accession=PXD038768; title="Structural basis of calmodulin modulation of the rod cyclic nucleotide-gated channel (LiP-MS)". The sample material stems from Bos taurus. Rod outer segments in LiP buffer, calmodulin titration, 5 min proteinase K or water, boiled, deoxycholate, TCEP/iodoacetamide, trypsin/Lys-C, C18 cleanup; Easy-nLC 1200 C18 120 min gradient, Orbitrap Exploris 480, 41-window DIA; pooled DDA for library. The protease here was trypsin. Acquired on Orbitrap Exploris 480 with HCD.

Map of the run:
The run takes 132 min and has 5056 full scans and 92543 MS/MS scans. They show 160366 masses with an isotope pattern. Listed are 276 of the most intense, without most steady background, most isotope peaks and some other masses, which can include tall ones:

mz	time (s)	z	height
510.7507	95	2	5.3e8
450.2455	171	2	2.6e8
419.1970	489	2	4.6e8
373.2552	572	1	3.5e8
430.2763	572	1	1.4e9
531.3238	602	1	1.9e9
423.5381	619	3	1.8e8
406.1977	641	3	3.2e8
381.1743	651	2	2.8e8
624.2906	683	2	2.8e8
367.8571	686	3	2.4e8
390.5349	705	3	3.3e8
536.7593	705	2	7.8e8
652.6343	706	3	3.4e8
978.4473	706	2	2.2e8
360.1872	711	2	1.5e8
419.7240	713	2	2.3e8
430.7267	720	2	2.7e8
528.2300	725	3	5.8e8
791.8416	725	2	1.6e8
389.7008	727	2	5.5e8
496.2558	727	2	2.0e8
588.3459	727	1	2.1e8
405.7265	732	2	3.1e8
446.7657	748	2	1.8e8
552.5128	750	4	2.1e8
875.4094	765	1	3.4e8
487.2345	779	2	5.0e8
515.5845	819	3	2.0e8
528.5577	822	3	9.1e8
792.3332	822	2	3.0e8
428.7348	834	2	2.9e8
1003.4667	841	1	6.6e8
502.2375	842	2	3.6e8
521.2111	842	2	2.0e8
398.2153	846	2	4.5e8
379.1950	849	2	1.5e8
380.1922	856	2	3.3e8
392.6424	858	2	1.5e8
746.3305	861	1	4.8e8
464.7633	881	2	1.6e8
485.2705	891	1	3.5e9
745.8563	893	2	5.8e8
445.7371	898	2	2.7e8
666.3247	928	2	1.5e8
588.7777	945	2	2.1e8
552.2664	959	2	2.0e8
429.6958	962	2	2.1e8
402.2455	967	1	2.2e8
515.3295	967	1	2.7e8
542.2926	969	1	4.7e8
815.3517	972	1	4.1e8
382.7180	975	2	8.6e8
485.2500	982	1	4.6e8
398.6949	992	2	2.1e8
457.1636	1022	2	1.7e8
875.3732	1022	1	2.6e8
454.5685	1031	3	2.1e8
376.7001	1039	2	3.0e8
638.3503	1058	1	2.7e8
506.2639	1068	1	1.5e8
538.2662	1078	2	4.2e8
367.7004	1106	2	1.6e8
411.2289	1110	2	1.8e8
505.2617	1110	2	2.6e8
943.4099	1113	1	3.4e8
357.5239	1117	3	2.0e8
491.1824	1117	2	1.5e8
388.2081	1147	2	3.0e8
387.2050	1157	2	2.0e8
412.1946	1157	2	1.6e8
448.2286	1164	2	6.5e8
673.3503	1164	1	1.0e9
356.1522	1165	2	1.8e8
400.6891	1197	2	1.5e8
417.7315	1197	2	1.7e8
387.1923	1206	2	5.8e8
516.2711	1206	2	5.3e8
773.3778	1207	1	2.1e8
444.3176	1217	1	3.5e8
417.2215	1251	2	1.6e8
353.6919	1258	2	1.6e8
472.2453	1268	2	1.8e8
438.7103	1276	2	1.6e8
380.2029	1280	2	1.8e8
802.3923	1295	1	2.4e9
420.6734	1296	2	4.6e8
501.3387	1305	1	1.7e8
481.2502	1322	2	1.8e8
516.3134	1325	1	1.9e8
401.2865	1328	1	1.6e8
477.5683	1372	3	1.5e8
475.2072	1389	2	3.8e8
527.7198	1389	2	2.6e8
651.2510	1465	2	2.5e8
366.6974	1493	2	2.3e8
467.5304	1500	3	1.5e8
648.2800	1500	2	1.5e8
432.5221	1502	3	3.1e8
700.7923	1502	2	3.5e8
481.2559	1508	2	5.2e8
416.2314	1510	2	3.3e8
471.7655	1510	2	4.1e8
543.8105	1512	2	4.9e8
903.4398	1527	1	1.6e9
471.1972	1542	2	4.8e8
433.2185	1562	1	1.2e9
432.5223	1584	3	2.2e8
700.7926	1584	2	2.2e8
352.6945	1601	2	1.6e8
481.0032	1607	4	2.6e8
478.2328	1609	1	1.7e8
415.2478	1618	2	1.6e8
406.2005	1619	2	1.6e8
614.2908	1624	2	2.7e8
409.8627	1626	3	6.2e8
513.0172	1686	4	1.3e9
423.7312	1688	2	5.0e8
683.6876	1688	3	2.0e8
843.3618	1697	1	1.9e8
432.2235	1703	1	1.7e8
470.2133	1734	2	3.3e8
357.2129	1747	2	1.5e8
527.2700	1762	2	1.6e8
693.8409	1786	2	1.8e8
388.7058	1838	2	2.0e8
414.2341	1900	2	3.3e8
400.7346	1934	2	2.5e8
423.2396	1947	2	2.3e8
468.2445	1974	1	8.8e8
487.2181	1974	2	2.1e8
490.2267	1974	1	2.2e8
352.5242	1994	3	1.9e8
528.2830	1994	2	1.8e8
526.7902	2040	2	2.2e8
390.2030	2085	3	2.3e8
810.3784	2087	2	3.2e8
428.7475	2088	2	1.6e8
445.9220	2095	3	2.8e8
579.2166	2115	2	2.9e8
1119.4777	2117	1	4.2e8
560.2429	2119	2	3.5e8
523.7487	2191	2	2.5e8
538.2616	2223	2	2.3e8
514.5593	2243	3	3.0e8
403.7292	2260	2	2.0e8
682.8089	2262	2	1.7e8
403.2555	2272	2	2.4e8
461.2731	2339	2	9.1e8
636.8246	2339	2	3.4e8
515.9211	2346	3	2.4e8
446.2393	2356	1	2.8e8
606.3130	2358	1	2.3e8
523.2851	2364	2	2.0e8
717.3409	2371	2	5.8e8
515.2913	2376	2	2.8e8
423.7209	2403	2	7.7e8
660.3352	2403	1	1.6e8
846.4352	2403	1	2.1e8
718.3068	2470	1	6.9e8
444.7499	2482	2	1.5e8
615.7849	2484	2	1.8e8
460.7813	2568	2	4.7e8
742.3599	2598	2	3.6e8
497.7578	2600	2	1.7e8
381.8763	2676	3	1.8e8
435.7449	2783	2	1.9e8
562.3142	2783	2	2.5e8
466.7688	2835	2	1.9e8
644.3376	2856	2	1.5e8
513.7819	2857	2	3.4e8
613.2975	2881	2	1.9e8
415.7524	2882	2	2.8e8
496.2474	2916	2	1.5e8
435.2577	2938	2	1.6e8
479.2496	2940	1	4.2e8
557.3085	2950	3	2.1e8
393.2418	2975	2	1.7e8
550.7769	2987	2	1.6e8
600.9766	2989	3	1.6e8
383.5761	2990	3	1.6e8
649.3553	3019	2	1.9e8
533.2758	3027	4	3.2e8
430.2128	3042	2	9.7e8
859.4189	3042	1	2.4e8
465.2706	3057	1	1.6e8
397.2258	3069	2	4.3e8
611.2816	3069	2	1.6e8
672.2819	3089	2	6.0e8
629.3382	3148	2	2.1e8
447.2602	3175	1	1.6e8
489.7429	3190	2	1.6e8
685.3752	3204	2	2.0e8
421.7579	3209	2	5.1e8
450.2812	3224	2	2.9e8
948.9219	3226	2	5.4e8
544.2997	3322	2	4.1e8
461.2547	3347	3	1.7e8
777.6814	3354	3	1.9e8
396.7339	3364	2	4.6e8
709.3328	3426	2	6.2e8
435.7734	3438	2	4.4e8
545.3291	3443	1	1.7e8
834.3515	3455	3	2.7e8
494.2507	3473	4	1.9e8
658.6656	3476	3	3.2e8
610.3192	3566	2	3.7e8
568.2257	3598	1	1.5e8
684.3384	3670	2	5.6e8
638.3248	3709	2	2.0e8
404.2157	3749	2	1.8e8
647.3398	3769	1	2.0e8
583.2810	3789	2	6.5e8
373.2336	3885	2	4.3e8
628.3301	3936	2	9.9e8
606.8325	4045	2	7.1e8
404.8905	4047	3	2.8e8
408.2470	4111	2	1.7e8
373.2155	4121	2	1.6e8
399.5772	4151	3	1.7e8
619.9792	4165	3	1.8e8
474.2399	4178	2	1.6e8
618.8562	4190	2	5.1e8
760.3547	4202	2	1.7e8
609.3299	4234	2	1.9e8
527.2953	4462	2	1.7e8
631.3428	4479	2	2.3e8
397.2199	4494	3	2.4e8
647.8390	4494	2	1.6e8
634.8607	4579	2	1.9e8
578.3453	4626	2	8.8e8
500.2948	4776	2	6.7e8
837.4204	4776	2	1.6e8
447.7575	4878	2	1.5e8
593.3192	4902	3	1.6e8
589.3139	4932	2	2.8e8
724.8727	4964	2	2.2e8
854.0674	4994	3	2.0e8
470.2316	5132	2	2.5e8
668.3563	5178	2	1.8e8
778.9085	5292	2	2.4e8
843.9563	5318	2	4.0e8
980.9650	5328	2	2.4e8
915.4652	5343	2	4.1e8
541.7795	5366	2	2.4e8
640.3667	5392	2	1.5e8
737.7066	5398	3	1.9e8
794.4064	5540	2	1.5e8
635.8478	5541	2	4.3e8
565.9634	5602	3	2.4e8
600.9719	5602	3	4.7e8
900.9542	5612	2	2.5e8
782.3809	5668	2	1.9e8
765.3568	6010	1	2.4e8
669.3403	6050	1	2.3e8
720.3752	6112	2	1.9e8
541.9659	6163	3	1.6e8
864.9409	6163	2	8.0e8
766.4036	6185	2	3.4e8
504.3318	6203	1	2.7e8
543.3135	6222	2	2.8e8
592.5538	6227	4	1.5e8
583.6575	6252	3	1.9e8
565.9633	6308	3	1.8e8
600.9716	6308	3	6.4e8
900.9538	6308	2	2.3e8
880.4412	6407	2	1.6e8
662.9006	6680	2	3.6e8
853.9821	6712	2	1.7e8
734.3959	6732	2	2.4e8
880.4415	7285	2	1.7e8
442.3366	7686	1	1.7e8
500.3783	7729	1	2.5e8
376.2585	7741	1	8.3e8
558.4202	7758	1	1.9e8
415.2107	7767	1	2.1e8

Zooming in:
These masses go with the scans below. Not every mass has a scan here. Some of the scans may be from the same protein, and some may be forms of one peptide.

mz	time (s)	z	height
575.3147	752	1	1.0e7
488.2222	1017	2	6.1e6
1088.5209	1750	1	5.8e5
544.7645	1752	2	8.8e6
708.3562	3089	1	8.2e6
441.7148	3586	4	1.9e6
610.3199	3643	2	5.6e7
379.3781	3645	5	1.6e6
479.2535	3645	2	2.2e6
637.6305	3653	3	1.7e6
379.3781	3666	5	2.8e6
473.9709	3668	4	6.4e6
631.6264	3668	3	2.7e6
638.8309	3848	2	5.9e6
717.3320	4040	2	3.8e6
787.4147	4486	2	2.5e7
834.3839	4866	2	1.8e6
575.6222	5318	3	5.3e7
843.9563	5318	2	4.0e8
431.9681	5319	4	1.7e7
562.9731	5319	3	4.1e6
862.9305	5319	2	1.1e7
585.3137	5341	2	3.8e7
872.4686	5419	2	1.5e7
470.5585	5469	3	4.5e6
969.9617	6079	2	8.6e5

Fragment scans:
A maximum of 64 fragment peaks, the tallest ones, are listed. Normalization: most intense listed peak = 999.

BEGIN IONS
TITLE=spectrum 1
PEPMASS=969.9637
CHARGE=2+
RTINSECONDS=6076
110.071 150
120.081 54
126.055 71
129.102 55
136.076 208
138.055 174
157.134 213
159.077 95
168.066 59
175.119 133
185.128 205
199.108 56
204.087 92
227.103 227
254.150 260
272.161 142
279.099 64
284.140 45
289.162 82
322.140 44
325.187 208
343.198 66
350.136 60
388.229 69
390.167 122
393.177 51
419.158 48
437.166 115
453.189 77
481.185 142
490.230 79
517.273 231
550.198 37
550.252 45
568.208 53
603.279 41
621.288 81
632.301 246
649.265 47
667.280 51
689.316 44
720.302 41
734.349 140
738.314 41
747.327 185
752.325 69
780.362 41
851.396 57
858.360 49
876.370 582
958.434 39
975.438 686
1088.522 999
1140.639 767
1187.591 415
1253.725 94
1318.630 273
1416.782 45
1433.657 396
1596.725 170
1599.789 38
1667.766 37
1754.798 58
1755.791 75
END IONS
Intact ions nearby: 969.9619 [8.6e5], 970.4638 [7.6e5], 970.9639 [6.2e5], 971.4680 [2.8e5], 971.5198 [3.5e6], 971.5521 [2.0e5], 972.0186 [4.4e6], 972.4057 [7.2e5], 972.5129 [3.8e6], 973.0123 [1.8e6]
Peptide call: ALSAYDMVLVEDDEVNR (secure)
Assignments:
mz,ion
136.076,immonium Y
157.134,a(2)
159.077,SA internal
175.119,y(1)
185.128,b(2)
254.150,b(3)-H2O
272.161,b(3)
279.099,YD internal
289.162,y(2)
322.140,SAY internal
325.187,b(4)-H2O
343.198,b(4)
350.136,AYD internal
388.229,y(3)
437.166,SAYD internal
517.273,y(4)
603.279,b(6)-H2O
621.288,b(6)
632.301,y(5)
747.327,y(6)
752.325,b(7)
851.396,b(8)
858.360,y(7)-H2O
876.370,y(7)
975.438,y(8)
1088.522,y(9)
1187.591,y(10)
1318.630,y(11)
1433.657,y(12)
1596.725,y(13)
1667.766,y(14)
1754.798,y(15)
1755.791,y(15) isotope

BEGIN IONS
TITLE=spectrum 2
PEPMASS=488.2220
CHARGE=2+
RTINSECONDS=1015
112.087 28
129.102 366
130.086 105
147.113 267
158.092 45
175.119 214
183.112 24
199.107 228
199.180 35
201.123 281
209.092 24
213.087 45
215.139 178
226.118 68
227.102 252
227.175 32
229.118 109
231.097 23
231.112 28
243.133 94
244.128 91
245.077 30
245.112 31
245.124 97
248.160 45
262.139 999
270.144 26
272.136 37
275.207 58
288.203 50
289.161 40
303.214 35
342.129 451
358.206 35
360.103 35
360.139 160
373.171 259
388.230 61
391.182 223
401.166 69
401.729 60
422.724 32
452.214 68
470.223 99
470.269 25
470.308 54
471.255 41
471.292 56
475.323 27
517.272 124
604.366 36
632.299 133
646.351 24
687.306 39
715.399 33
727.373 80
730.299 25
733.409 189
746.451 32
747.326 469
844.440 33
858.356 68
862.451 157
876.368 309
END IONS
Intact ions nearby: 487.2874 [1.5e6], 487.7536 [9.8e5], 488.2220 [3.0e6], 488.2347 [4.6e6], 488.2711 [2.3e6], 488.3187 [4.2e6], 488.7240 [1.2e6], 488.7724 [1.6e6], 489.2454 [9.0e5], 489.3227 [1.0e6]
Relative to scan 1, this peptide measures about 963.48 Da lighter. Shared peaks include scan 1's y(1), y(2), y(3), y(4), y(5), y(6) and y(7).
Peptide call: VEDDEVNR (secure)
Assignments:
mz,ion
112.087,immonium R-NH3
158.092,y(1)-NH3
175.119,y(1)
201.123,a(2)
229.118,b(2)
272.136,y(2)-NH3
289.161,y(2)
360.103,EDD internal
388.230,y(3)
517.272,y(4)
632.299,y(5)
730.299,y(6)-NH3
747.326,y(6)
858.356,y(7)-H2O
876.368,y(7)

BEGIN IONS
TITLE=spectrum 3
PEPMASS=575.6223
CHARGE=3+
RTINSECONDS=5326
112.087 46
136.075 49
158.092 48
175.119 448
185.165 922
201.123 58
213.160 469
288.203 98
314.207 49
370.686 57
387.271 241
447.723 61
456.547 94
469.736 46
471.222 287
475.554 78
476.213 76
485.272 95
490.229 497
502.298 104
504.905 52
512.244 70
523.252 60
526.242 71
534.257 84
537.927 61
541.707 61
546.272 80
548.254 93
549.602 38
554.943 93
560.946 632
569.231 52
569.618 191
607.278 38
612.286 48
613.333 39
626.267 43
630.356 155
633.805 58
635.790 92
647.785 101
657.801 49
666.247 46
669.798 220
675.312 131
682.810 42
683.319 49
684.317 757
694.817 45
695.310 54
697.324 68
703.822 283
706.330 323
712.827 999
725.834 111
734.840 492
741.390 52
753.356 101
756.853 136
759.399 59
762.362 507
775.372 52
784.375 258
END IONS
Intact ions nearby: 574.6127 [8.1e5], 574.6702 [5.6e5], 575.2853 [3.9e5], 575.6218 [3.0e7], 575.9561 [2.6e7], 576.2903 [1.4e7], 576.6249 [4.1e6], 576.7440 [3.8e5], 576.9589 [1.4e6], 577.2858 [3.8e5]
Peptide call: LVTPGYVPTEQDVLR, carrying a calcium ion in place of two protons (+37.947 Da) at an undetermined site (probable)
Assignments:
mz,ion
112.087,immonium R-NH3
136.075,immonium Y
158.092,y(1)-NH3
175.119,y(1)
185.165,a(2)
213.160,b(2)
288.203,y(2)
314.207,b(3)
387.271,y(3)
471.222,y(12)+++
485.272,y(4)-NH3
502.298,y(4)
504.905,y(13)+++
537.927,y(14)+++
569.618,precursor-H2O+++
613.333,b(6)-H2O
630.356,y(5)
657.801,y(11)++
697.324,y(12)-H2O++
706.330,y(12)++
756.853,y(13)++

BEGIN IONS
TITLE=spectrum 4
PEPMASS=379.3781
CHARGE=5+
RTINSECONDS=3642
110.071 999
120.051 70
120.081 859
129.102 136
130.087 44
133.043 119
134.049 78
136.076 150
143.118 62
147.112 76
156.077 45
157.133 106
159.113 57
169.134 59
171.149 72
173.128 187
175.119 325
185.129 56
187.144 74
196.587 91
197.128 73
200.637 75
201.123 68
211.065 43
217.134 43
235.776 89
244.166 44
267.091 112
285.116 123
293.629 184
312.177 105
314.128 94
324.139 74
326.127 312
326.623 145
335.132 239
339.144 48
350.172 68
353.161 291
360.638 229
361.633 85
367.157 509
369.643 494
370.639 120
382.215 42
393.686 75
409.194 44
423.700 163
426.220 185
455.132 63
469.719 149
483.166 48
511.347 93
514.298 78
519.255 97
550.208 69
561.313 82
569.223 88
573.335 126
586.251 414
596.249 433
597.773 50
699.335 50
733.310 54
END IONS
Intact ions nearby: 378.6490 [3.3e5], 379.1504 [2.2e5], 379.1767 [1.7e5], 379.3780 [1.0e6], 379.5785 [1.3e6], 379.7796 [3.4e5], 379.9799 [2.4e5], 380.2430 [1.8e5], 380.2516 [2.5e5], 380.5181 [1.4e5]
Peptide call: M[Oxidation]HE[Dehydrated]SLHLFNSIC[Carbamidomethyl]NHR (uncertain) or M[Oxidation]HES[Dehydrated]LHLFNSIC[Carbamidomethyl]NHR (uncertain)
Assignments, taking the likeliest candidate:
mz,ion
110.071,immonium H
120.081,immonium F
133.043,immonium C(cam)
134.049,b(2)-H2O++
173.128,SL-CO internal
175.119,y(1)
201.123,SL internal
267.091,b(2)-H2O
285.116,y(4)-NH3++
293.629,y(4)++
312.177,y(2)
350.172,y(5)++
367.157,b(6)++
393.686,y(6)++
409.194,y(3)-NH3
423.700,b(7)++
426.220,y(3)
483.166,b(4)
569.223,y(4)-NH3
586.251,y(4)
596.249,b(5)
597.773,b(10)++
699.335,y(5)
733.310,b(6)

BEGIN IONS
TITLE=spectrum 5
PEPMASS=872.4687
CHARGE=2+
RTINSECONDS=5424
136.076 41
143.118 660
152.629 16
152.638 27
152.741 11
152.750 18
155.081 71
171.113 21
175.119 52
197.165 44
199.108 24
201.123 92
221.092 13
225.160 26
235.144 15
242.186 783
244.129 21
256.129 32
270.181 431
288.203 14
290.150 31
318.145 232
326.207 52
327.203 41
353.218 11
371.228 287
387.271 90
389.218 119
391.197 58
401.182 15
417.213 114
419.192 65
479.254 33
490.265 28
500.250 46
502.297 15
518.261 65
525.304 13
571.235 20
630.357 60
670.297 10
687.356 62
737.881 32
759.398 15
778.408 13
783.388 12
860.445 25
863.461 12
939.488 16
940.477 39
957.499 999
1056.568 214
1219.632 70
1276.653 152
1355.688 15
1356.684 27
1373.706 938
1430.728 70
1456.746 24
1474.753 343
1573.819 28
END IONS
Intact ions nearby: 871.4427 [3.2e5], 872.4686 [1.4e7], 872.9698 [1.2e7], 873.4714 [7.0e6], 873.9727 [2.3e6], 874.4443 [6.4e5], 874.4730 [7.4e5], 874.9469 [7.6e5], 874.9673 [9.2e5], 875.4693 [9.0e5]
Relative to scan 3, the neutral mass is about 19.08 Da heavier. The peaks in common include scan 3's y(1), y(2), y(3), y(4) and y(5).
Peptide call: [Carbamidomethyl]-LVTPGYVPTEQDVLR (probable)
Assignments:
mz,ion
136.076,immonium Y
143.118,a(1)
155.081,PG internal
171.113,b(1)
175.119,y(1)
199.108,TP internal
201.123,VT internal
221.092,GY internal
242.186,a(2)
256.129,TPG internal
270.181,b(2)
288.203,y(2)
318.145,PGY internal
353.218,b(3)-H2O
371.228,b(3)
387.271,y(3)
417.213,PGYV internal
419.192,TPGY internal
479.254,y(8)++
502.297,y(4)
525.304,b(5)
571.235,PTEQD internal
630.357,y(5)
687.356,y(12)++
737.881,y(13)++
759.398,y(6)
778.408,y(14)-H2O++
860.445,y(7)
863.461,precursor-H2O++
939.488,y(8)-H2O
940.477,y(8)-NH3
957.499,y(8)
1056.568,y(9)
1219.632,y(10)
1276.653,y(11)
1355.688,y(12)-H2O
1356.684,y(12)-NH3
1373.706,y(12)
1474.753,y(13)
1573.819,y(14)

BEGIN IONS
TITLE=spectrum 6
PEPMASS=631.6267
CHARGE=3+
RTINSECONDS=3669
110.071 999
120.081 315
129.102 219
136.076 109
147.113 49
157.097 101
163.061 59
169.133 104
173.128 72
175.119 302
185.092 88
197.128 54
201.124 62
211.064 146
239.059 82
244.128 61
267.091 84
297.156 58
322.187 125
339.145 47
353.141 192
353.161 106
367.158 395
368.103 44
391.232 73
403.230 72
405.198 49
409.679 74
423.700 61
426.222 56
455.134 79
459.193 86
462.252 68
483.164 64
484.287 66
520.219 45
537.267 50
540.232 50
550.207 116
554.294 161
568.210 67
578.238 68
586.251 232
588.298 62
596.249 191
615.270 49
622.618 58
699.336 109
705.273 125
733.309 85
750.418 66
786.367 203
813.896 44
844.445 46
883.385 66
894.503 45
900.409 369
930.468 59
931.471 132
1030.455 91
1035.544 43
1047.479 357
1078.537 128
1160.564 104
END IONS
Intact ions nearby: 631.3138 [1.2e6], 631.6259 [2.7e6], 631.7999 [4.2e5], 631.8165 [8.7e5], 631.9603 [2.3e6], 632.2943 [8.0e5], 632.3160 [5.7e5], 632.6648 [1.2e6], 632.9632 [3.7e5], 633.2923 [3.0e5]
Peptide call: M[Oxidation]HE[Dehydrated]SLHLFNSIC[Carbamidomethyl]NHR (outside chance) or M[Oxidation]HES[Dehydrated]LHLFNSIC[Carbamidomethyl]NHR (outside chance)
Assignments, taking the likeliest candidate:
mz,ion
110.071,immonium H
120.081,immonium F
173.128,SL-CO internal
175.119,y(1)
201.124,SL internal
267.091,b(2)-H2O
367.158,b(6)++
423.700,b(7)++
426.222,y(3)
483.164,b(4)
578.238,b(5)-H2O
586.251,y(4)
596.249,b(5)
699.336,y(5)
733.309,b(6)
786.367,y(6)
883.385,y(7)-NH3
900.409,y(7)
1030.455,y(8)-NH3
1047.479,y(8)
1160.564,y(9)

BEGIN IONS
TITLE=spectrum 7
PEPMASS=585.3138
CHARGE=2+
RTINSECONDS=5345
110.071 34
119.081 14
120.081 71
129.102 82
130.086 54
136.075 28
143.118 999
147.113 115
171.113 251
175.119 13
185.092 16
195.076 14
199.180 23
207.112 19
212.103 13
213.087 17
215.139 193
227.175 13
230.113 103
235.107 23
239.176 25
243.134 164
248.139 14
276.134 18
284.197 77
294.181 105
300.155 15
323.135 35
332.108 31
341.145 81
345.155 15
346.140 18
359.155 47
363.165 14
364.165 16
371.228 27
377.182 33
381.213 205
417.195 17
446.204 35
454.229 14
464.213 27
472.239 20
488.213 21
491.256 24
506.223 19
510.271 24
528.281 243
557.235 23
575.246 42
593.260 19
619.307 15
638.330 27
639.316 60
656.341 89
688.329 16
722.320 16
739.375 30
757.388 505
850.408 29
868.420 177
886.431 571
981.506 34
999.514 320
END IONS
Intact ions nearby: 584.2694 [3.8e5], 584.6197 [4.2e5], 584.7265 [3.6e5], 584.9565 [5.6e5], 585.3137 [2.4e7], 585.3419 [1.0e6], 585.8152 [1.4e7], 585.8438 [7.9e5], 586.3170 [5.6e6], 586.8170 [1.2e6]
Peptide call: GIIETQFSFK (secure)
Assignments:
mz,ion
120.081,immonium F
129.102,y(1)-H2O
130.086,y(1)-NH3
143.118,a(2)
147.113,y(1)
171.113,b(2)
199.180,II-CO internal
207.112,FS-CO internal
212.103,TQ-H2O internal
215.139,IE-CO internal
227.175,II internal
230.113,TQ internal
235.107,FS internal
243.134,IE internal
248.139,QF-CO internal
276.134,QF internal
284.197,b(3)
294.181,y(2)
341.145,ETQ-H2O internal
345.155,QFS-H2O internal
359.155,ETQ internal
363.165,QFS internal
377.182,TQF internal
381.213,y(3)
464.213,TQFS internal
472.239,IETQ internal
491.256,y(8)-H2O++
506.223,ETQF internal
510.271,y(4)-H2O
528.281,y(4)
638.330,y(5)-H2O
639.316,y(5)-NH3
656.341,y(5)
739.375,y(6)-H2O
757.388,y(6)
868.420,y(7)-H2O
886.431,y(7)
981.506,y(8)-H2O
999.514,y(8)

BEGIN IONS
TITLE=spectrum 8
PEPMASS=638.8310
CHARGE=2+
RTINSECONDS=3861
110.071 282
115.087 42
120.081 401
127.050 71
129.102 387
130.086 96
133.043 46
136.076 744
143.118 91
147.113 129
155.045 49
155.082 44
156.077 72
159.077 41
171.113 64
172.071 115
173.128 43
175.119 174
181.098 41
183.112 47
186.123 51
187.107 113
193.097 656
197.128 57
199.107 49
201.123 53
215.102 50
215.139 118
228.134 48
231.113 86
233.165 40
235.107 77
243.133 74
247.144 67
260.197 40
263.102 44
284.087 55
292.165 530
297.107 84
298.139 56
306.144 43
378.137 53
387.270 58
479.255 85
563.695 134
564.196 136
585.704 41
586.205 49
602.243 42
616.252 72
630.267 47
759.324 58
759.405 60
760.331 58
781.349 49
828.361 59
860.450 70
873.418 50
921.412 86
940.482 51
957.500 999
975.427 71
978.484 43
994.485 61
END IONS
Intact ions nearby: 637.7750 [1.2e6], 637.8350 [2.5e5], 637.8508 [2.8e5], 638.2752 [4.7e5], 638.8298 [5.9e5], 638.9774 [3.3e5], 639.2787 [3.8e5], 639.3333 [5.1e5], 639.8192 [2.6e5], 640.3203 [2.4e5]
Against scan 5, the neutral mass is about 467.28 Da lighter. Recurring here: scan 5's y(1), y(3), y(6), y(7), y(8) and y(8)++.
Peptide call: GYVPTEQDVLR (secure)
Assignments:
mz,ion
136.076,immonium Y
171.113,PT-CO internal
175.119,y(1)
181.098,PT-H2O internal
187.107,DV-CO internal
193.097,a(2)
197.128,VP internal
199.107,PT internal
215.102,DV internal
292.165,a(3)
387.270,y(3)
479.255,y(8)++
759.405,y(6)
860.450,y(7)
940.482,y(8)-NH3
957.500,y(8)

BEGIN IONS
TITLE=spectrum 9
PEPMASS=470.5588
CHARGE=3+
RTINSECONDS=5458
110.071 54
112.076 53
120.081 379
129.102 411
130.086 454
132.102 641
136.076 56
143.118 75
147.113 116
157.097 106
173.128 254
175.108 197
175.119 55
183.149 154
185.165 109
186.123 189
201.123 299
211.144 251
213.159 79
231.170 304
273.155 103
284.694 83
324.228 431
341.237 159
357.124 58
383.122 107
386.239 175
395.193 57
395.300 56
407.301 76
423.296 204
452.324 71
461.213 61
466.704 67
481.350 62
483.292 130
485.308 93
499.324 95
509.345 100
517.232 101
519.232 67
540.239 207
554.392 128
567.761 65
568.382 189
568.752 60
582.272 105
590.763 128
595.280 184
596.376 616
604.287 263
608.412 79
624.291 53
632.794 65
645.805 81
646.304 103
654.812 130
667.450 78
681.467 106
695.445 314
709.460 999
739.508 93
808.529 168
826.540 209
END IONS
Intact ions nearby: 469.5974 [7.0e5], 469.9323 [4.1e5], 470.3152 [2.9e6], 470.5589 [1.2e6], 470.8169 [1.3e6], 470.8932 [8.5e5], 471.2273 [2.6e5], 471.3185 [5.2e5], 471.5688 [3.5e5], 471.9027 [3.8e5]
Peptide call: TTGIIETQFSFK and a calcium ion in place of two protons (+37.947 Da), position not fixed by the fragments (outside chance)
Assignments:
mz,ion
120.081,immonium F
129.102,y(1)-H2O
130.086,y(1)-NH3
147.113,y(1)
175.108,a(2)
519.232,y(8)++
595.280,y(10)-H2O++
604.287,y(10)++
645.805,y(11)-H2O++
646.304,y(11)-NH3++
654.812,y(11)++

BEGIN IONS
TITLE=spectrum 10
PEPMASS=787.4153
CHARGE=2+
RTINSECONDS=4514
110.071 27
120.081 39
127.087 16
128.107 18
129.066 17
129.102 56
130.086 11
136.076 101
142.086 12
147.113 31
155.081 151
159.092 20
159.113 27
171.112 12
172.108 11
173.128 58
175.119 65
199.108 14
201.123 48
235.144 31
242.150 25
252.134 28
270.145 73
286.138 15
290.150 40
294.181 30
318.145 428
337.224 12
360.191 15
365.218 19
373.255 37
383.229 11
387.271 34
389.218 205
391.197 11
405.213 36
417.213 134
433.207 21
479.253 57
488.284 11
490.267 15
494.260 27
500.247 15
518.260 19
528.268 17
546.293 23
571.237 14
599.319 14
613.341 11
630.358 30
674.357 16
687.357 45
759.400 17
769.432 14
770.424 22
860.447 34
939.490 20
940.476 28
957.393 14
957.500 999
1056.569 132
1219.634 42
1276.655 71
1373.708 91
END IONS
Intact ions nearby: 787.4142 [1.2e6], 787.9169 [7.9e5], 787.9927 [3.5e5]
Against scan 5, this peptide measures about 170.11 Da lighter. Recurring here: that scan's y(7), y(8), y(8)++, y(9), y(10), y(11), y(12) and y(12)++. Moved by the same mass: that scan's b(3) to 201.123 (b(2) here).
Peptide call: VTPGYVPTEQDVLR (secure)
Assignments:
mz,ion
127.087,PG-CO internal
136.076,immonium Y
155.081,PG internal
171.112,TP-CO internal
173.128,a(2)
175.119,y(1)
199.108,TP internal
201.123,b(2)
318.145,PGY internal
360.191,YVP internal
387.271,y(3)
417.213,PGYV internal
479.253,y(8)++
490.267,a(5)
500.247,b(5)-H2O
518.260,b(5)
571.237,PTEQD internal
599.319,b(6)-H2O
630.358,y(5)
687.357,y(12)++
759.400,y(6)
860.447,y(7)
939.490,y(8)-H2O
940.476,y(8)-NH3
957.500,y(8)
1056.569,y(9)
1219.634,y(10)
1276.655,y(11)
1373.708,y(12)

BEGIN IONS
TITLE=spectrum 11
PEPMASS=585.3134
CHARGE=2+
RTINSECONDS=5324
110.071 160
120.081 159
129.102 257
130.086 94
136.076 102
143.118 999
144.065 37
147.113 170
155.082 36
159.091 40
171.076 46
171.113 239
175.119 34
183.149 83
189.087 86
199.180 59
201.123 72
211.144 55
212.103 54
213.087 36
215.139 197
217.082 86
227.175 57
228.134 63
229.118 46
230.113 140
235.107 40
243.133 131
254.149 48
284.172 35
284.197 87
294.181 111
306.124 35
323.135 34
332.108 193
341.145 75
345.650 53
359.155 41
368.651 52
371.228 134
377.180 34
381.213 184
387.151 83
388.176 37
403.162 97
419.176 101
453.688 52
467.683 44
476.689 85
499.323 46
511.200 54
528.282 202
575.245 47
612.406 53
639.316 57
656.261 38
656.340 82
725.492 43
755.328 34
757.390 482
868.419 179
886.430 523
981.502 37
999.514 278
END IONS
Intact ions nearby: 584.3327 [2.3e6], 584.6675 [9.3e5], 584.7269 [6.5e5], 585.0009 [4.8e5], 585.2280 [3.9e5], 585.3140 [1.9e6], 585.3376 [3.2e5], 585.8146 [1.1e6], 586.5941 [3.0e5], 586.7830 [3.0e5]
Same precursor as scan 7 and at about the same time. Recurring here: that scan's y(1), y(2), y(3), y(4), y(5), y(6), y(7) and y(8).
Peptide call: GIIETQFSFK (secure)
Assignments:
mz,ion
120.081,immonium F
129.102,y(1)-H2O
130.086,y(1)-NH3
143.118,a(2)
147.113,y(1)
171.113,b(2)
199.180,II-CO internal
212.103,TQ-H2O internal
215.139,IE-CO internal
227.175,II internal
230.113,TQ internal
235.107,FS internal
243.133,IE internal
284.197,b(3)
294.181,y(2)
341.145,ETQ-H2O internal
359.155,ETQ internal
377.180,TQF internal
381.213,y(3)
528.282,y(4)
639.316,y(5)-NH3
656.340,y(5)
757.390,y(6)
868.419,y(7)-H2O
886.430,y(7)
981.502,y(8)-H2O
999.514,y(8)

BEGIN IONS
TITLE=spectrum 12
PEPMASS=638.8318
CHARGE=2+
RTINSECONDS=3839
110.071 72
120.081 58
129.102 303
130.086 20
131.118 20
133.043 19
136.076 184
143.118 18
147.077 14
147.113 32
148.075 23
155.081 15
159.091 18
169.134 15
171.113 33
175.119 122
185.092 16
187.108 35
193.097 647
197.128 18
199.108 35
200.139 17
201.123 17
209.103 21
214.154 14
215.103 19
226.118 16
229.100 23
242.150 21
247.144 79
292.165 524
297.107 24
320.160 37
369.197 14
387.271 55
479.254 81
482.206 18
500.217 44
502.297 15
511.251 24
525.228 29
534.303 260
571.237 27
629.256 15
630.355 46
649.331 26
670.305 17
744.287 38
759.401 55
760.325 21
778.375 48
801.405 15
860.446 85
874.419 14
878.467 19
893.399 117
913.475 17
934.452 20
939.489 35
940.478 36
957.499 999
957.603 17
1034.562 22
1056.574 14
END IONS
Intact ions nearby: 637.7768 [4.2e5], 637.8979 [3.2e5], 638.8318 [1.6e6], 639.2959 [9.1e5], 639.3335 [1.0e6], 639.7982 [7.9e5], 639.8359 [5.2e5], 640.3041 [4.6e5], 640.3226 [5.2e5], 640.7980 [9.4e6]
Same precursor as scan 8 and at about the same time. Recurring here: scan 8's y(1), y(3), y(6), y(7), y(8) and y(8)++.
Peptide call: GYVPTEQDVLR (secure)
Assignments:
mz,ion
136.076,immonium Y
169.134,VP-CO internal
171.113,PT-CO internal
175.119,y(1)
187.108,DV-CO internal
193.097,a(2)
197.128,VP internal
199.108,PT internal
215.103,DV internal
292.165,a(3)
320.160,b(3)
387.271,y(3)
479.254,y(8)++
502.297,y(4)
571.237,PTEQD internal
630.355,y(5)
670.305,PTEQDV internal
759.401,y(6)
860.446,y(7)
939.489,y(8)-H2O
940.478,y(8)-NH3
957.499,y(8)
1056.574,y(9)

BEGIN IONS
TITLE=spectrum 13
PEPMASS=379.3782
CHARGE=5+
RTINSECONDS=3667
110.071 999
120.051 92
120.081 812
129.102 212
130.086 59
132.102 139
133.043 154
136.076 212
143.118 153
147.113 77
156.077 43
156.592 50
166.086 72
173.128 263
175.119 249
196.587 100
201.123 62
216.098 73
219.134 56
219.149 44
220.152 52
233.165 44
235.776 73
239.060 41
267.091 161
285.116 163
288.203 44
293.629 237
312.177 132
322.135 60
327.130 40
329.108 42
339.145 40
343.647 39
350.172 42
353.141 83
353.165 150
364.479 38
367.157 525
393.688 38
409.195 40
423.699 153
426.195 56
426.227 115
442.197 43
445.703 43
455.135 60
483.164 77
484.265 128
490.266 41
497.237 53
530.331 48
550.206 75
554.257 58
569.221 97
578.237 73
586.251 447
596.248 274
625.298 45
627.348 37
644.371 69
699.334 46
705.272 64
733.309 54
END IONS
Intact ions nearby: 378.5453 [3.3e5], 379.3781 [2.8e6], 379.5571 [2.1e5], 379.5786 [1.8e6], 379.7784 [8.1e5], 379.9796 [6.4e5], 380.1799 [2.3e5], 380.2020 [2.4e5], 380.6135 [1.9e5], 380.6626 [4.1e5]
Peptide call: M[Oxidation]HE[Dehydrated]SLHLFNSIC[Carbamidomethyl]NHR (uncertain) or M[Oxidation]HES[Dehydrated]LHLFNSIC[Carbamidomethyl]NHR (outside chance)
Assignments, taking the likeliest candidate:
mz,ion
110.071,immonium H
120.081,immonium F
133.043,immonium C(cam)
156.592,y(2)++
173.128,SL-CO internal
175.119,y(1)
201.123,SL internal
267.091,b(2)-H2O
285.116,y(4)-NH3++
293.629,y(4)++
312.177,y(2)
350.172,y(5)++
367.157,b(6)++
393.688,y(6)++
409.195,y(3)-NH3
423.699,b(7)++
442.197,y(7)-NH3++
483.164,b(4)
497.237,b(8)++
554.257,b(9)++
569.221,y(4)-NH3
578.237,b(5)-H2O
586.251,y(4)
596.248,b(5)
699.334,y(5)
733.309,b(6)

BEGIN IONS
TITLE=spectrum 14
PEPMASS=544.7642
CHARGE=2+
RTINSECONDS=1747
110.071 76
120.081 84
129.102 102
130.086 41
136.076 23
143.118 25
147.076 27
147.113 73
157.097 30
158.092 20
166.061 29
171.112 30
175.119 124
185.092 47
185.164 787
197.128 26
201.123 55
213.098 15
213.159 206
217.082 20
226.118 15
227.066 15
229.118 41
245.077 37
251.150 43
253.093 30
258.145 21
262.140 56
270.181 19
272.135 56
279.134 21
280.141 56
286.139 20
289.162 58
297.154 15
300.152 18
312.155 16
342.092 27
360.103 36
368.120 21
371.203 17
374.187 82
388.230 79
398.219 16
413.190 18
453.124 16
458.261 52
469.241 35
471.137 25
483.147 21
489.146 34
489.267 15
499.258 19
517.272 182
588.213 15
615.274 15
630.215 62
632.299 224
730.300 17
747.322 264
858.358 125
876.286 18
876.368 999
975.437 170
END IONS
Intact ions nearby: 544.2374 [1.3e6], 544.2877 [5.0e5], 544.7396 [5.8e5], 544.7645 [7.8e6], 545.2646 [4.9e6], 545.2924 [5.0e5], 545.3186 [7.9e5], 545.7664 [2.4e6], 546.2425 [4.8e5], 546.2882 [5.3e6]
Against scan 2, the neutral mass is about 113.08 Da heavier. Recurring here: that scan's y(1), y(2), y(3), y(4), y(5), y(6) and y(7).
Peptide call: LVEDDEVNR (secure)
Assignments:
mz,ion
158.092,y(1)-NH3
175.119,y(1)
185.164,a(2)
201.123,VE-CO internal
213.159,b(2)
217.082,ED-CO internal
227.066,ED-H2O internal
229.118,VE internal
245.077,ED internal
272.135,y(2)-NH3
289.162,y(2)
342.092,EDD-H2O internal
360.103,EDD internal
371.203,y(3)-NH3
388.230,y(3)
489.146,EDDE internal
499.258,y(4)-H2O
517.272,y(4)
615.274,y(5)-NH3
632.299,y(5)
730.300,y(6)-NH3
747.322,y(6)
858.358,y(7)-H2O
876.368,y(7)
975.437,y(8)

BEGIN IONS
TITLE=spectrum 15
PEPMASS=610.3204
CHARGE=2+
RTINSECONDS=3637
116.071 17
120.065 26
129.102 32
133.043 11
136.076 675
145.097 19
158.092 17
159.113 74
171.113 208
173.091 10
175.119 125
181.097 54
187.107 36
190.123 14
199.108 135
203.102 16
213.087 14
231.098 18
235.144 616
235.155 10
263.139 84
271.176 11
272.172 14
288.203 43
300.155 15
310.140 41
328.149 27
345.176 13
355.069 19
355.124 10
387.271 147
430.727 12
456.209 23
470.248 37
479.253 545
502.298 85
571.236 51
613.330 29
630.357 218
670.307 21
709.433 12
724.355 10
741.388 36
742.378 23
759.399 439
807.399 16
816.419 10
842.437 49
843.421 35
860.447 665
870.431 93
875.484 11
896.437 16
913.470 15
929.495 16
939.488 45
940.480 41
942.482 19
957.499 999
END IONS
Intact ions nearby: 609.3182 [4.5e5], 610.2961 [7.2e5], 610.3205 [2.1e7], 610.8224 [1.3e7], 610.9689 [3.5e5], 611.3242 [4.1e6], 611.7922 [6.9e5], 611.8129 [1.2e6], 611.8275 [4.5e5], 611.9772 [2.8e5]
Compared with scan 8, the neutral mass is about 57.02 Da lighter. The peaks in common include scan 8's y(1), y(3), y(6), y(7), y(8) and y(8)++.
Peptide call: YVPTEQDVLR (secure)
Assignments:
mz,ion
136.076,immonium Y
158.092,y(1)-NH3
171.113,PT-CO internal
175.119,y(1)
181.097,PT-H2O internal
199.108,PT internal
203.102,TE-CO internal
213.087,TE-H2O internal
231.098,TE internal
235.144,a(2)
263.139,b(2)
271.176,y(2)-NH3
288.203,y(2)
310.140,PTE-H2O internal
328.149,PTE internal
387.271,y(3)
430.727,y(7)++
456.209,PTEQ internal
470.248,y(8)-H2O++
479.253,y(8)++
502.298,y(4)
571.236,PTEQD internal
613.330,y(5)-NH3
630.357,y(5)
670.307,PTEQDV internal
741.388,y(6)-H2O
742.378,y(6)-NH3
759.399,y(6)
842.437,y(7)-H2O
843.421,y(7)-NH3
860.447,y(7)
939.488,y(8)-H2O
940.480,y(8)-NH3
957.499,y(8)

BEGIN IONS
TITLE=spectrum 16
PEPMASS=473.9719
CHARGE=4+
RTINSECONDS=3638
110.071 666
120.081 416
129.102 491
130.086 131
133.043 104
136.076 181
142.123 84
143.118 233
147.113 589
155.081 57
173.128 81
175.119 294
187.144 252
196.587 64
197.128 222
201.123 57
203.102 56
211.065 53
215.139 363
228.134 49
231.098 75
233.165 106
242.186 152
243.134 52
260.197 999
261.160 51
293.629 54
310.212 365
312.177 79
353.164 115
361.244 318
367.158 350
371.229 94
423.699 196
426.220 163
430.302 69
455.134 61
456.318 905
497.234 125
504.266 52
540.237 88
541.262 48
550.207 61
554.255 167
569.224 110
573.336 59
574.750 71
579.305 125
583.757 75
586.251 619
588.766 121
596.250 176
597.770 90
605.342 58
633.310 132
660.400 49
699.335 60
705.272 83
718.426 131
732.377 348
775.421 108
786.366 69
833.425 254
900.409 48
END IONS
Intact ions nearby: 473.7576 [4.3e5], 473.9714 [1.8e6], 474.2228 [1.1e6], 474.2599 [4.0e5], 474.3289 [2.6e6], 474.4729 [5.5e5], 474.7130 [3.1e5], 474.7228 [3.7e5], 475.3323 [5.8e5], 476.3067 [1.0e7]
Peptide call: M[Oxidation]HE[Dehydrated]SLHLFNSIC[Carbamidomethyl]NHR (uncertain) or M[Oxidation]HES[Dehydrated]LHLFNSIC[Carbamidomethyl]NHR (uncertain)
Assignments, taking the likeliest candidate:
mz,ion
110.071,immonium H
120.081,immonium F
133.043,immonium C(cam)
175.119,y(1)
293.629,y(4)++
312.177,y(2)
367.158,b(6)++
423.699,b(7)++
426.220,y(3)
497.234,b(8)++
554.255,b(9)++
569.224,y(4)-NH3
586.251,y(4)
588.766,b(10)-H2O++
596.250,b(5)
597.770,b(10)++
699.335,y(5)
786.366,y(6)
900.409,y(7)

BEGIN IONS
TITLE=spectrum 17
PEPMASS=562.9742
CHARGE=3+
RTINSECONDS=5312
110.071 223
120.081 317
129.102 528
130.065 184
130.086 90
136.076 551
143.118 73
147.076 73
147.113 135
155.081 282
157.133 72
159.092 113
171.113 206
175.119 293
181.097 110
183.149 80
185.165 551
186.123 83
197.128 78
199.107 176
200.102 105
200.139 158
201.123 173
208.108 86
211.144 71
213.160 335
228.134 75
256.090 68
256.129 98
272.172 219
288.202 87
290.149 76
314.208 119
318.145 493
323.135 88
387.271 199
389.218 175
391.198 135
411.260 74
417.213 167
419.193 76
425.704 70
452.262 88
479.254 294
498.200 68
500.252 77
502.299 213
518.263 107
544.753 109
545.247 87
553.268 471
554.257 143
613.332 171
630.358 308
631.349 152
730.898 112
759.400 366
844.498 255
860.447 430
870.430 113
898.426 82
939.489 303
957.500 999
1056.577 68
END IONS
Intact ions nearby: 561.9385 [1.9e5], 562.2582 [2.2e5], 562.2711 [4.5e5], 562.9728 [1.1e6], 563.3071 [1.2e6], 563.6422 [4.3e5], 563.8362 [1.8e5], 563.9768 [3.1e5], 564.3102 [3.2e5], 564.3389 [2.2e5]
Relative to scan 5, the neutral mass is about 57.02 Da lighter. Recurring here: scan 5's y(3), y(4), y(5), y(6), y(7), y(8), y(8)++ and y(9). Shifted by that mass: scan 5's b(2) to 213.160, b(3) to 314.208.
Peptide call: LVTPGYVPTEQDVLR (secure)
Assignments:
mz,ion
136.076,immonium Y
155.081,PG internal
171.113,TP-CO internal
175.119,y(1)
181.097,TP-H2O internal
185.165,a(2)
197.128,VP internal
199.107,TP internal
201.123,VT internal
213.160,b(2)
256.129,TPG internal
288.202,y(2)
314.208,b(3)
318.145,PGY internal
387.271,y(3)
411.260,b(4)
417.213,PGYV internal
419.193,TPGY internal
479.254,y(8)++
502.299,y(4)
613.332,b(6)-H2O
630.358,y(5)
631.349,b(6)
759.400,y(6)
860.447,y(7)
939.489,y(8)-H2O
957.500,y(8)
1056.577,y(9)

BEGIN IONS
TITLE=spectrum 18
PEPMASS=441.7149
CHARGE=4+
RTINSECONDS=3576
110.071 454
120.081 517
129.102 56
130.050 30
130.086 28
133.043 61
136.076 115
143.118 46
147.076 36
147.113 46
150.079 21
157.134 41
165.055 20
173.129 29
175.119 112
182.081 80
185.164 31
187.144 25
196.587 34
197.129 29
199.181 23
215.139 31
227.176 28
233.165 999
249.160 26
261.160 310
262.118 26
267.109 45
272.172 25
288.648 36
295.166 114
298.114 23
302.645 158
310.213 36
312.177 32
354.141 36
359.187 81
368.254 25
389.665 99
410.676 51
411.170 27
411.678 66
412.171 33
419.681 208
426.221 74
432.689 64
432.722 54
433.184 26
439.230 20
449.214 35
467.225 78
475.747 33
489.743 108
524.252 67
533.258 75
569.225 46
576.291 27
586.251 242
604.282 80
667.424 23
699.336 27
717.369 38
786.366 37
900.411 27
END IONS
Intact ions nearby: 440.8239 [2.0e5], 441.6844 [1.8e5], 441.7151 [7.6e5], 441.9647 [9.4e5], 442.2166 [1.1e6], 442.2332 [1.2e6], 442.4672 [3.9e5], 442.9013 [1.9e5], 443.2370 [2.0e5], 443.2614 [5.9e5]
Peptide call: HESLHLFNSIC[Carbamidomethyl]NHR (secure)
Assignments:
mz,ion
110.071,immonium H
120.081,immonium F
133.043,immonium C(cam)
175.119,y(1)
233.165,LF-CO internal
261.160,LF internal
262.118,FN internal
267.109,b(2)
302.645,b(5)++
312.177,y(2)
354.141,b(3)
359.187,b(6)++
426.221,y(3)
432.722,b(7)++
439.230,a(4)
449.214,b(4)-H2O
467.225,b(4)
489.743,b(8)++
533.258,b(9)++
569.225,y(4)-NH3
576.291,a(5)
586.251,y(4)
604.282,b(5)
699.336,y(5)
717.369,b(6)
786.366,y(6)
900.411,y(7)

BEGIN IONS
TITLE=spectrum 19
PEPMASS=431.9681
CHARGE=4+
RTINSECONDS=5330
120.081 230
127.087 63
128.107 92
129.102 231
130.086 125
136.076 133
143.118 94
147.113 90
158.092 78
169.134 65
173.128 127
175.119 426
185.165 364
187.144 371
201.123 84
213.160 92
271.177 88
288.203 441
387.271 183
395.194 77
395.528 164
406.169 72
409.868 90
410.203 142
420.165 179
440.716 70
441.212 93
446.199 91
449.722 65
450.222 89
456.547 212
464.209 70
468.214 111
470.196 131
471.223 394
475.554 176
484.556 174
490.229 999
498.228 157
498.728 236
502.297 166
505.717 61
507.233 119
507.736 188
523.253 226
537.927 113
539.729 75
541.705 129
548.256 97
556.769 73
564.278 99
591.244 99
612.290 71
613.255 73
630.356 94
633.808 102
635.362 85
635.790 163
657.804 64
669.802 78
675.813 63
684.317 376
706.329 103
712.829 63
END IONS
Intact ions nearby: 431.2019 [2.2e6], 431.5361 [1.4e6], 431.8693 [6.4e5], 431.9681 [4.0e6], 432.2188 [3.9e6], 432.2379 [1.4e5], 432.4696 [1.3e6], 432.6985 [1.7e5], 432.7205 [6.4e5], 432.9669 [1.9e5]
The same neutral mass as scan 3, at another charge and at about the same time. The peaks in common include that scan's b(2), y(1), y(2), y(3), y(4), y(5), y(11)++ and y(12)++.
Peptide call: LVTPGYVPTEQDVLR with a calcium ion in place of two protons (+37.947 Da); the site is not settled (probable)
Assignments:
mz,ion
136.076,immonium Y
158.092,y(1)-NH3
175.119,y(1)
185.165,a(2)
213.160,b(2)
271.177,y(2)-NH3
288.203,y(2)
387.271,y(3)
498.228,y(8)++
502.297,y(4)
630.356,y(5)
657.804,y(11)++
706.329,y(12)++

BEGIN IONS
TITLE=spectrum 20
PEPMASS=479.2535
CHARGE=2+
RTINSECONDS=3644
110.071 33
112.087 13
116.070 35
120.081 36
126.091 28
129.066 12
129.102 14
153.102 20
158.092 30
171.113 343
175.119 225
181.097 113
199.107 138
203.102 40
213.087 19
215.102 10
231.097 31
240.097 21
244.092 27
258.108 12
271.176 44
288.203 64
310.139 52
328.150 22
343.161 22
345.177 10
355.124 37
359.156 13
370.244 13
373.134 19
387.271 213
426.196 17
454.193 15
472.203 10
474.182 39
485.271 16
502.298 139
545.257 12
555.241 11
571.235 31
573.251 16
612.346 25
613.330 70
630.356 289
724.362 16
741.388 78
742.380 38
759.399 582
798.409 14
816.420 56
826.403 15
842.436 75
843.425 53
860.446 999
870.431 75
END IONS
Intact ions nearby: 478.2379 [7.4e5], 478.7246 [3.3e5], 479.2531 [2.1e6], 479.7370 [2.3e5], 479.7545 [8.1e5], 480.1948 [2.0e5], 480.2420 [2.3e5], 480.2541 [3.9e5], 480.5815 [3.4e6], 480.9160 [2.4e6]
Against scan 15, the neutral mass is about 262.13 Da lighter. The two peak together, so the shorter may have broken off the longer in the ion source. Recurring here: scan 15's y(1), y(2), y(3), y(4), y(5), y(6) and y(7).
Peptide call: PTEQDVLR (secure)
Assignments:
mz,ion
112.087,immonium R-NH3
158.092,y(1)-NH3
171.113,a(2)
175.119,y(1)
181.097,b(2)-H2O
199.107,b(2)
203.102,TE-CO internal
213.087,TE-H2O internal
215.102,DV internal
231.097,TE internal
240.097,EQ-H2O internal
244.092,QD internal
258.108,EQ internal
271.176,y(2)-NH3
288.203,y(2)
310.139,b(3)-H2O
328.150,b(3)
343.161,QDV internal
355.124,EQD-H2O internal
359.156,TEQ internal
370.244,y(3)-NH3
373.134,EQD internal
387.271,y(3)
472.203,EQDV internal
474.182,TEQD internal
485.271,y(4)-NH3
502.298,y(4)
571.235,b(5)
612.346,y(5)-H2O
613.330,y(5)-NH3
630.356,y(5)
741.388,y(6)-H2O
759.399,y(6)
842.436,y(7)-H2O
843.425,y(7)-NH3
860.446,y(7)

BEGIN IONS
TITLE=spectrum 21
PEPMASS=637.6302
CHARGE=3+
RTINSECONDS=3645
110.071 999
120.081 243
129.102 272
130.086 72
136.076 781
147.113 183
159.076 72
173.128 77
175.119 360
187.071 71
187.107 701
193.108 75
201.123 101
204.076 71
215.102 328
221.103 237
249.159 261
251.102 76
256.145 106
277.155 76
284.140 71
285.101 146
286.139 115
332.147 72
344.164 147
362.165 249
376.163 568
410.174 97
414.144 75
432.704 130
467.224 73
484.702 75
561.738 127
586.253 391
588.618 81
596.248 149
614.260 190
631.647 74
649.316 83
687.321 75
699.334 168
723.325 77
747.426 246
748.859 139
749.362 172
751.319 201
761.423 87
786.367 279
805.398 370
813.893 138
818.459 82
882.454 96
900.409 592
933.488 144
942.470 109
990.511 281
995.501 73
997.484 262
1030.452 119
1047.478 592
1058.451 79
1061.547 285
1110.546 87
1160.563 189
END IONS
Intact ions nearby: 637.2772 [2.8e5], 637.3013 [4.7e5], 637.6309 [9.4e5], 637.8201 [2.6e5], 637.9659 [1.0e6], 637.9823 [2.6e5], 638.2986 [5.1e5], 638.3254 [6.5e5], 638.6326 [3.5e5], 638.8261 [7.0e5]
Against scan 18, the neutral mass is about 147.04 Da heavier. Shared peaks include that scan's y(1), y(4), y(5), y(6) and y(7). Shifted by that mass, divided by the ion's charge: scan 18's b(2) to 414.144 (b(3) here), b(4) to 614.260 (b(5) here), b(5) to 751.319 (b(6) here), b(5)++ to 376.163 (b(6)++ here), b(6)++ to 432.704 (b(7)++ here).
Peptide call: M[Oxidation]HESLHLFNSIC[Carbamidomethyl]NHR (secure)
Assignments:
mz,ion
110.071,immonium H
120.081,immonium F
173.128,SL-CO internal
175.119,y(1)
201.123,SL internal
221.103,b(2)-CH4SO
285.101,b(2)
376.163,b(6)++
414.144,b(3)
432.704,b(7)++
467.224,HESL internal
586.253,y(4)
588.618,y(14)+++
596.248,b(5)-H2O
614.260,b(5)
649.316,y(10)++
687.321,b(6)-CH4SO
699.334,y(5)
723.325,a(6)
751.319,b(6)
786.367,y(6)
813.893,y(13)++
900.409,y(7)
1030.452,y(8)-NH3
1047.478,y(8)
1160.563,y(9)
Probable second peptide in the scan: DVAGDASESALLK, 2+, precursor 638.33. Ions: y(1) 147.113, b(2) 215.102, b(3) 286.139, y(7) 747.426, y(8) 818.459, y(9) 933.488, y(10) 990.511, y(11) 1061.547

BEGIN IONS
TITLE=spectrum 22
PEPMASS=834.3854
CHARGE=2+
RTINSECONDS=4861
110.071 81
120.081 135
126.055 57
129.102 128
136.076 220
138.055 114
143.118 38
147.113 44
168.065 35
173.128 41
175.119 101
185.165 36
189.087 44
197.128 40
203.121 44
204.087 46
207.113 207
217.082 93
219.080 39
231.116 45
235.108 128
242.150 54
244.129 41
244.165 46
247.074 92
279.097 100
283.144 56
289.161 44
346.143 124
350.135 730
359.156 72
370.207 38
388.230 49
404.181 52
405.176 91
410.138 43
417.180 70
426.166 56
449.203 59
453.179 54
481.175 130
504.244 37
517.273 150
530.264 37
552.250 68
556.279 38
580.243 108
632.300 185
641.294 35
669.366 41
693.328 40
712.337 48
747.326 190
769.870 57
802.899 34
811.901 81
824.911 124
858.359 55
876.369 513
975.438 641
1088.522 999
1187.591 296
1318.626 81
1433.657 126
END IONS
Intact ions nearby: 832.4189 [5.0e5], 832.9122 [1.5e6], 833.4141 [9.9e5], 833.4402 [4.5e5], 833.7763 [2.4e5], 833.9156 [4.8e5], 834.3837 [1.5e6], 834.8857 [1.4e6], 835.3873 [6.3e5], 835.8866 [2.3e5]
Relative to scan 1, this peptide measures about 271.16 Da lighter. Shared peaks include scan 1's y(5), y(6), y(7), y(8), y(9), y(10), y(11) and y(12). Shifted by that mass: scan 1's b(6) to 350.135 (b(3) here), b(7) to 481.175 (b(4) here), b(8) to 580.243 (b(5) here).
Peptide call: AYDMVLVEDDEVNR (secure)
Assignments:
mz,ion
136.076,immonium Y
175.119,y(1)
203.121,MV-CO internal
207.113,a(2)
219.080,DM-CO internal
231.116,MV internal
235.108,b(2)
247.074,DM internal
279.097,YD internal
289.161,y(2)
346.143,DMV internal
350.135,b(3)
388.230,y(3)
410.138,YDM internal
453.179,a(4)
481.175,b(4)
517.273,y(4)
552.250,a(5)
580.243,b(5)
632.300,y(5)
693.328,b(6)
747.326,y(6)
858.359,y(7)-H2O
876.369,y(7)
975.438,y(8)
1088.522,y(9)
1187.591,y(10)
1318.626,y(11)
1433.657,y(12)

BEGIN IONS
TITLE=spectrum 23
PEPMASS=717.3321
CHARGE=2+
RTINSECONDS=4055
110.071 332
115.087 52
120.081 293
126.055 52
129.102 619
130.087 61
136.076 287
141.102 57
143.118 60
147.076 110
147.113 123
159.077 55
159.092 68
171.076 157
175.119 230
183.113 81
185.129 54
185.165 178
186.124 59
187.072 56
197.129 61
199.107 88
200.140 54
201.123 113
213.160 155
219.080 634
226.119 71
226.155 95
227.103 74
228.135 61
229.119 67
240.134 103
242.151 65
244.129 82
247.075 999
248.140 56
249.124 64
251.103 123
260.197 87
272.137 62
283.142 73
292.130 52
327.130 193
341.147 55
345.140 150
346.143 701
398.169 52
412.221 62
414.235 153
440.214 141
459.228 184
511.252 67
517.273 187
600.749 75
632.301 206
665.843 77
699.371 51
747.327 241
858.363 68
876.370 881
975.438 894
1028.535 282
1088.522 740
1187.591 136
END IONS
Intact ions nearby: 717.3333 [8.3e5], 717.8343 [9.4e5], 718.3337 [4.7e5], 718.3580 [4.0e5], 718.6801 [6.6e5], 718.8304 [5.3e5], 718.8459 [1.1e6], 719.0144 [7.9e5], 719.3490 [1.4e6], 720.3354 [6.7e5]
Compared with scan 22, this peptide measures about 234.11 Da lighter. Shared peaks include that scan's y(1), y(4), y(5), y(6), y(7), y(8), y(9) and y(10). Shifted by that mass: that scan's b(4) to 247.075 (b(2) here), b(5) to 346.143 (b(3) here), b(6) to 459.228 (b(4) here).
Peptide call: DMVLVEDDEVNR (secure)
Assignments:
mz,ion
175.119,y(1)
185.165,VL-CO internal
201.123,VE-CO internal
213.160,VL internal
219.080,a(2)
229.119,VE internal
247.075,b(2)
272.137,y(2)-NH3
346.143,b(3)
459.228,b(4)
517.273,y(4)
632.301,y(5)
747.327,y(6)
858.363,y(7)-H2O
876.370,y(7)
975.438,y(8)
1088.522,y(9)
1187.591,y(10)

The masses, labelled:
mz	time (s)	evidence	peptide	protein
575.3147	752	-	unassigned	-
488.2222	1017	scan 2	VEDDEVNR	GNAT1 (or a close relative)
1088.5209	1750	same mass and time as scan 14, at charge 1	LVEDDEVNR	GNAT1 (or a close relative)
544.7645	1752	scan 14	LVEDDEVNR	GNAT1 (or a close relative)
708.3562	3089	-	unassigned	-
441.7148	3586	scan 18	HESLHLFNSIC[Carbamidomethyl]NHR	GNAT1
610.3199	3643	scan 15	YVPTEQDVLR	GNAT1
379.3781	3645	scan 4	M[Oxidation]HE[Dehydrated]SLHLFNSIC[Carbamidomethyl]NHR (site uncertain)	GNAT1
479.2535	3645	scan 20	PTEQDVLR	GNAT1
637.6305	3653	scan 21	M[Oxidation]HESLHLFNSIC[Carbamidomethyl]NHR	GNAT1
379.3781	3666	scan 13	M[Oxidation]HE[Dehydrated]SLHLFNSIC[Carbamidomethyl]NHR (only a guess)	GNAT1, if the peptide is right
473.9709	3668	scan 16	M[Oxidation]HE[Dehydrated]SLHLFNSIC[Carbamidomethyl]NHR (site uncertain)	GNAT1
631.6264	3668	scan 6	M[Oxidation]HE[Dehydrated]SLHLFNSIC[Carbamidomethyl]NHR (only a guess)	GNAT1, if the peptide is right
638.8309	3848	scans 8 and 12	GYVPTEQDVLR	GNAT1
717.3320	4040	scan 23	DMVLVEDDEVNR	GNAT1 (or a close relative)
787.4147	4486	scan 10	VTPGYVPTEQDVLR	GNAT1
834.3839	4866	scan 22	AYDMVLVEDDEVNR	GNAT1 (or a close relative)
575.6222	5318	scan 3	LVTPGYVPTEQDVLR with a calcium ion in place of two protons (+37.947 Da) (unlocalised)	GNAT1
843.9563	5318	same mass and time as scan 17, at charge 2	LVTPGYVPTEQDVLR	GNAT1
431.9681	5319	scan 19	LVTPGYVPTEQDVLR and a calcium ion in place of two protons (+37.947 Da), position not fixed by the fragments	GNAT1
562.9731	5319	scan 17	LVTPGYVPTEQDVLR	GNAT1
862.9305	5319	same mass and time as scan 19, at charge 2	LVTPGYVPTEQDVLR + a calcium ion in place of two protons (+37.947 Da) (site open)	GNAT1
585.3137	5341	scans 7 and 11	GIIETQFSFK	GNAT1 (or a close relative)
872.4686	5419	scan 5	[Carbamidomethyl]-LVTPGYVPTEQDVLR	GNAT1
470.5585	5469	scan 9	TTGIIETQFSFK with a calcium ion in place of two protons (+37.947 Da) (unlocalised) (only a guess)	GNAT1 (or a close relative), if the peptide is right
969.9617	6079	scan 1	ALSAYDMVLVEDDEVNR	GNAT1 (or a close relative)

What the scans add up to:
- Scans 1, 2, 3, 4, 5, 7, 8, 10, 11, 12, 14, 15, 16, 17, 18, 19, 20, 21, 22 and 23: 13 peptides of Guanine nucleotide-binding protein G(t) subunit alpha-1 (GNAT1, P04695). These scans cover residues 158-172, 179-188 and 222-253 of its 350 residues. 6 of the peptides could also come from a close relative. Scans 6, 9 and 13 may belong here too.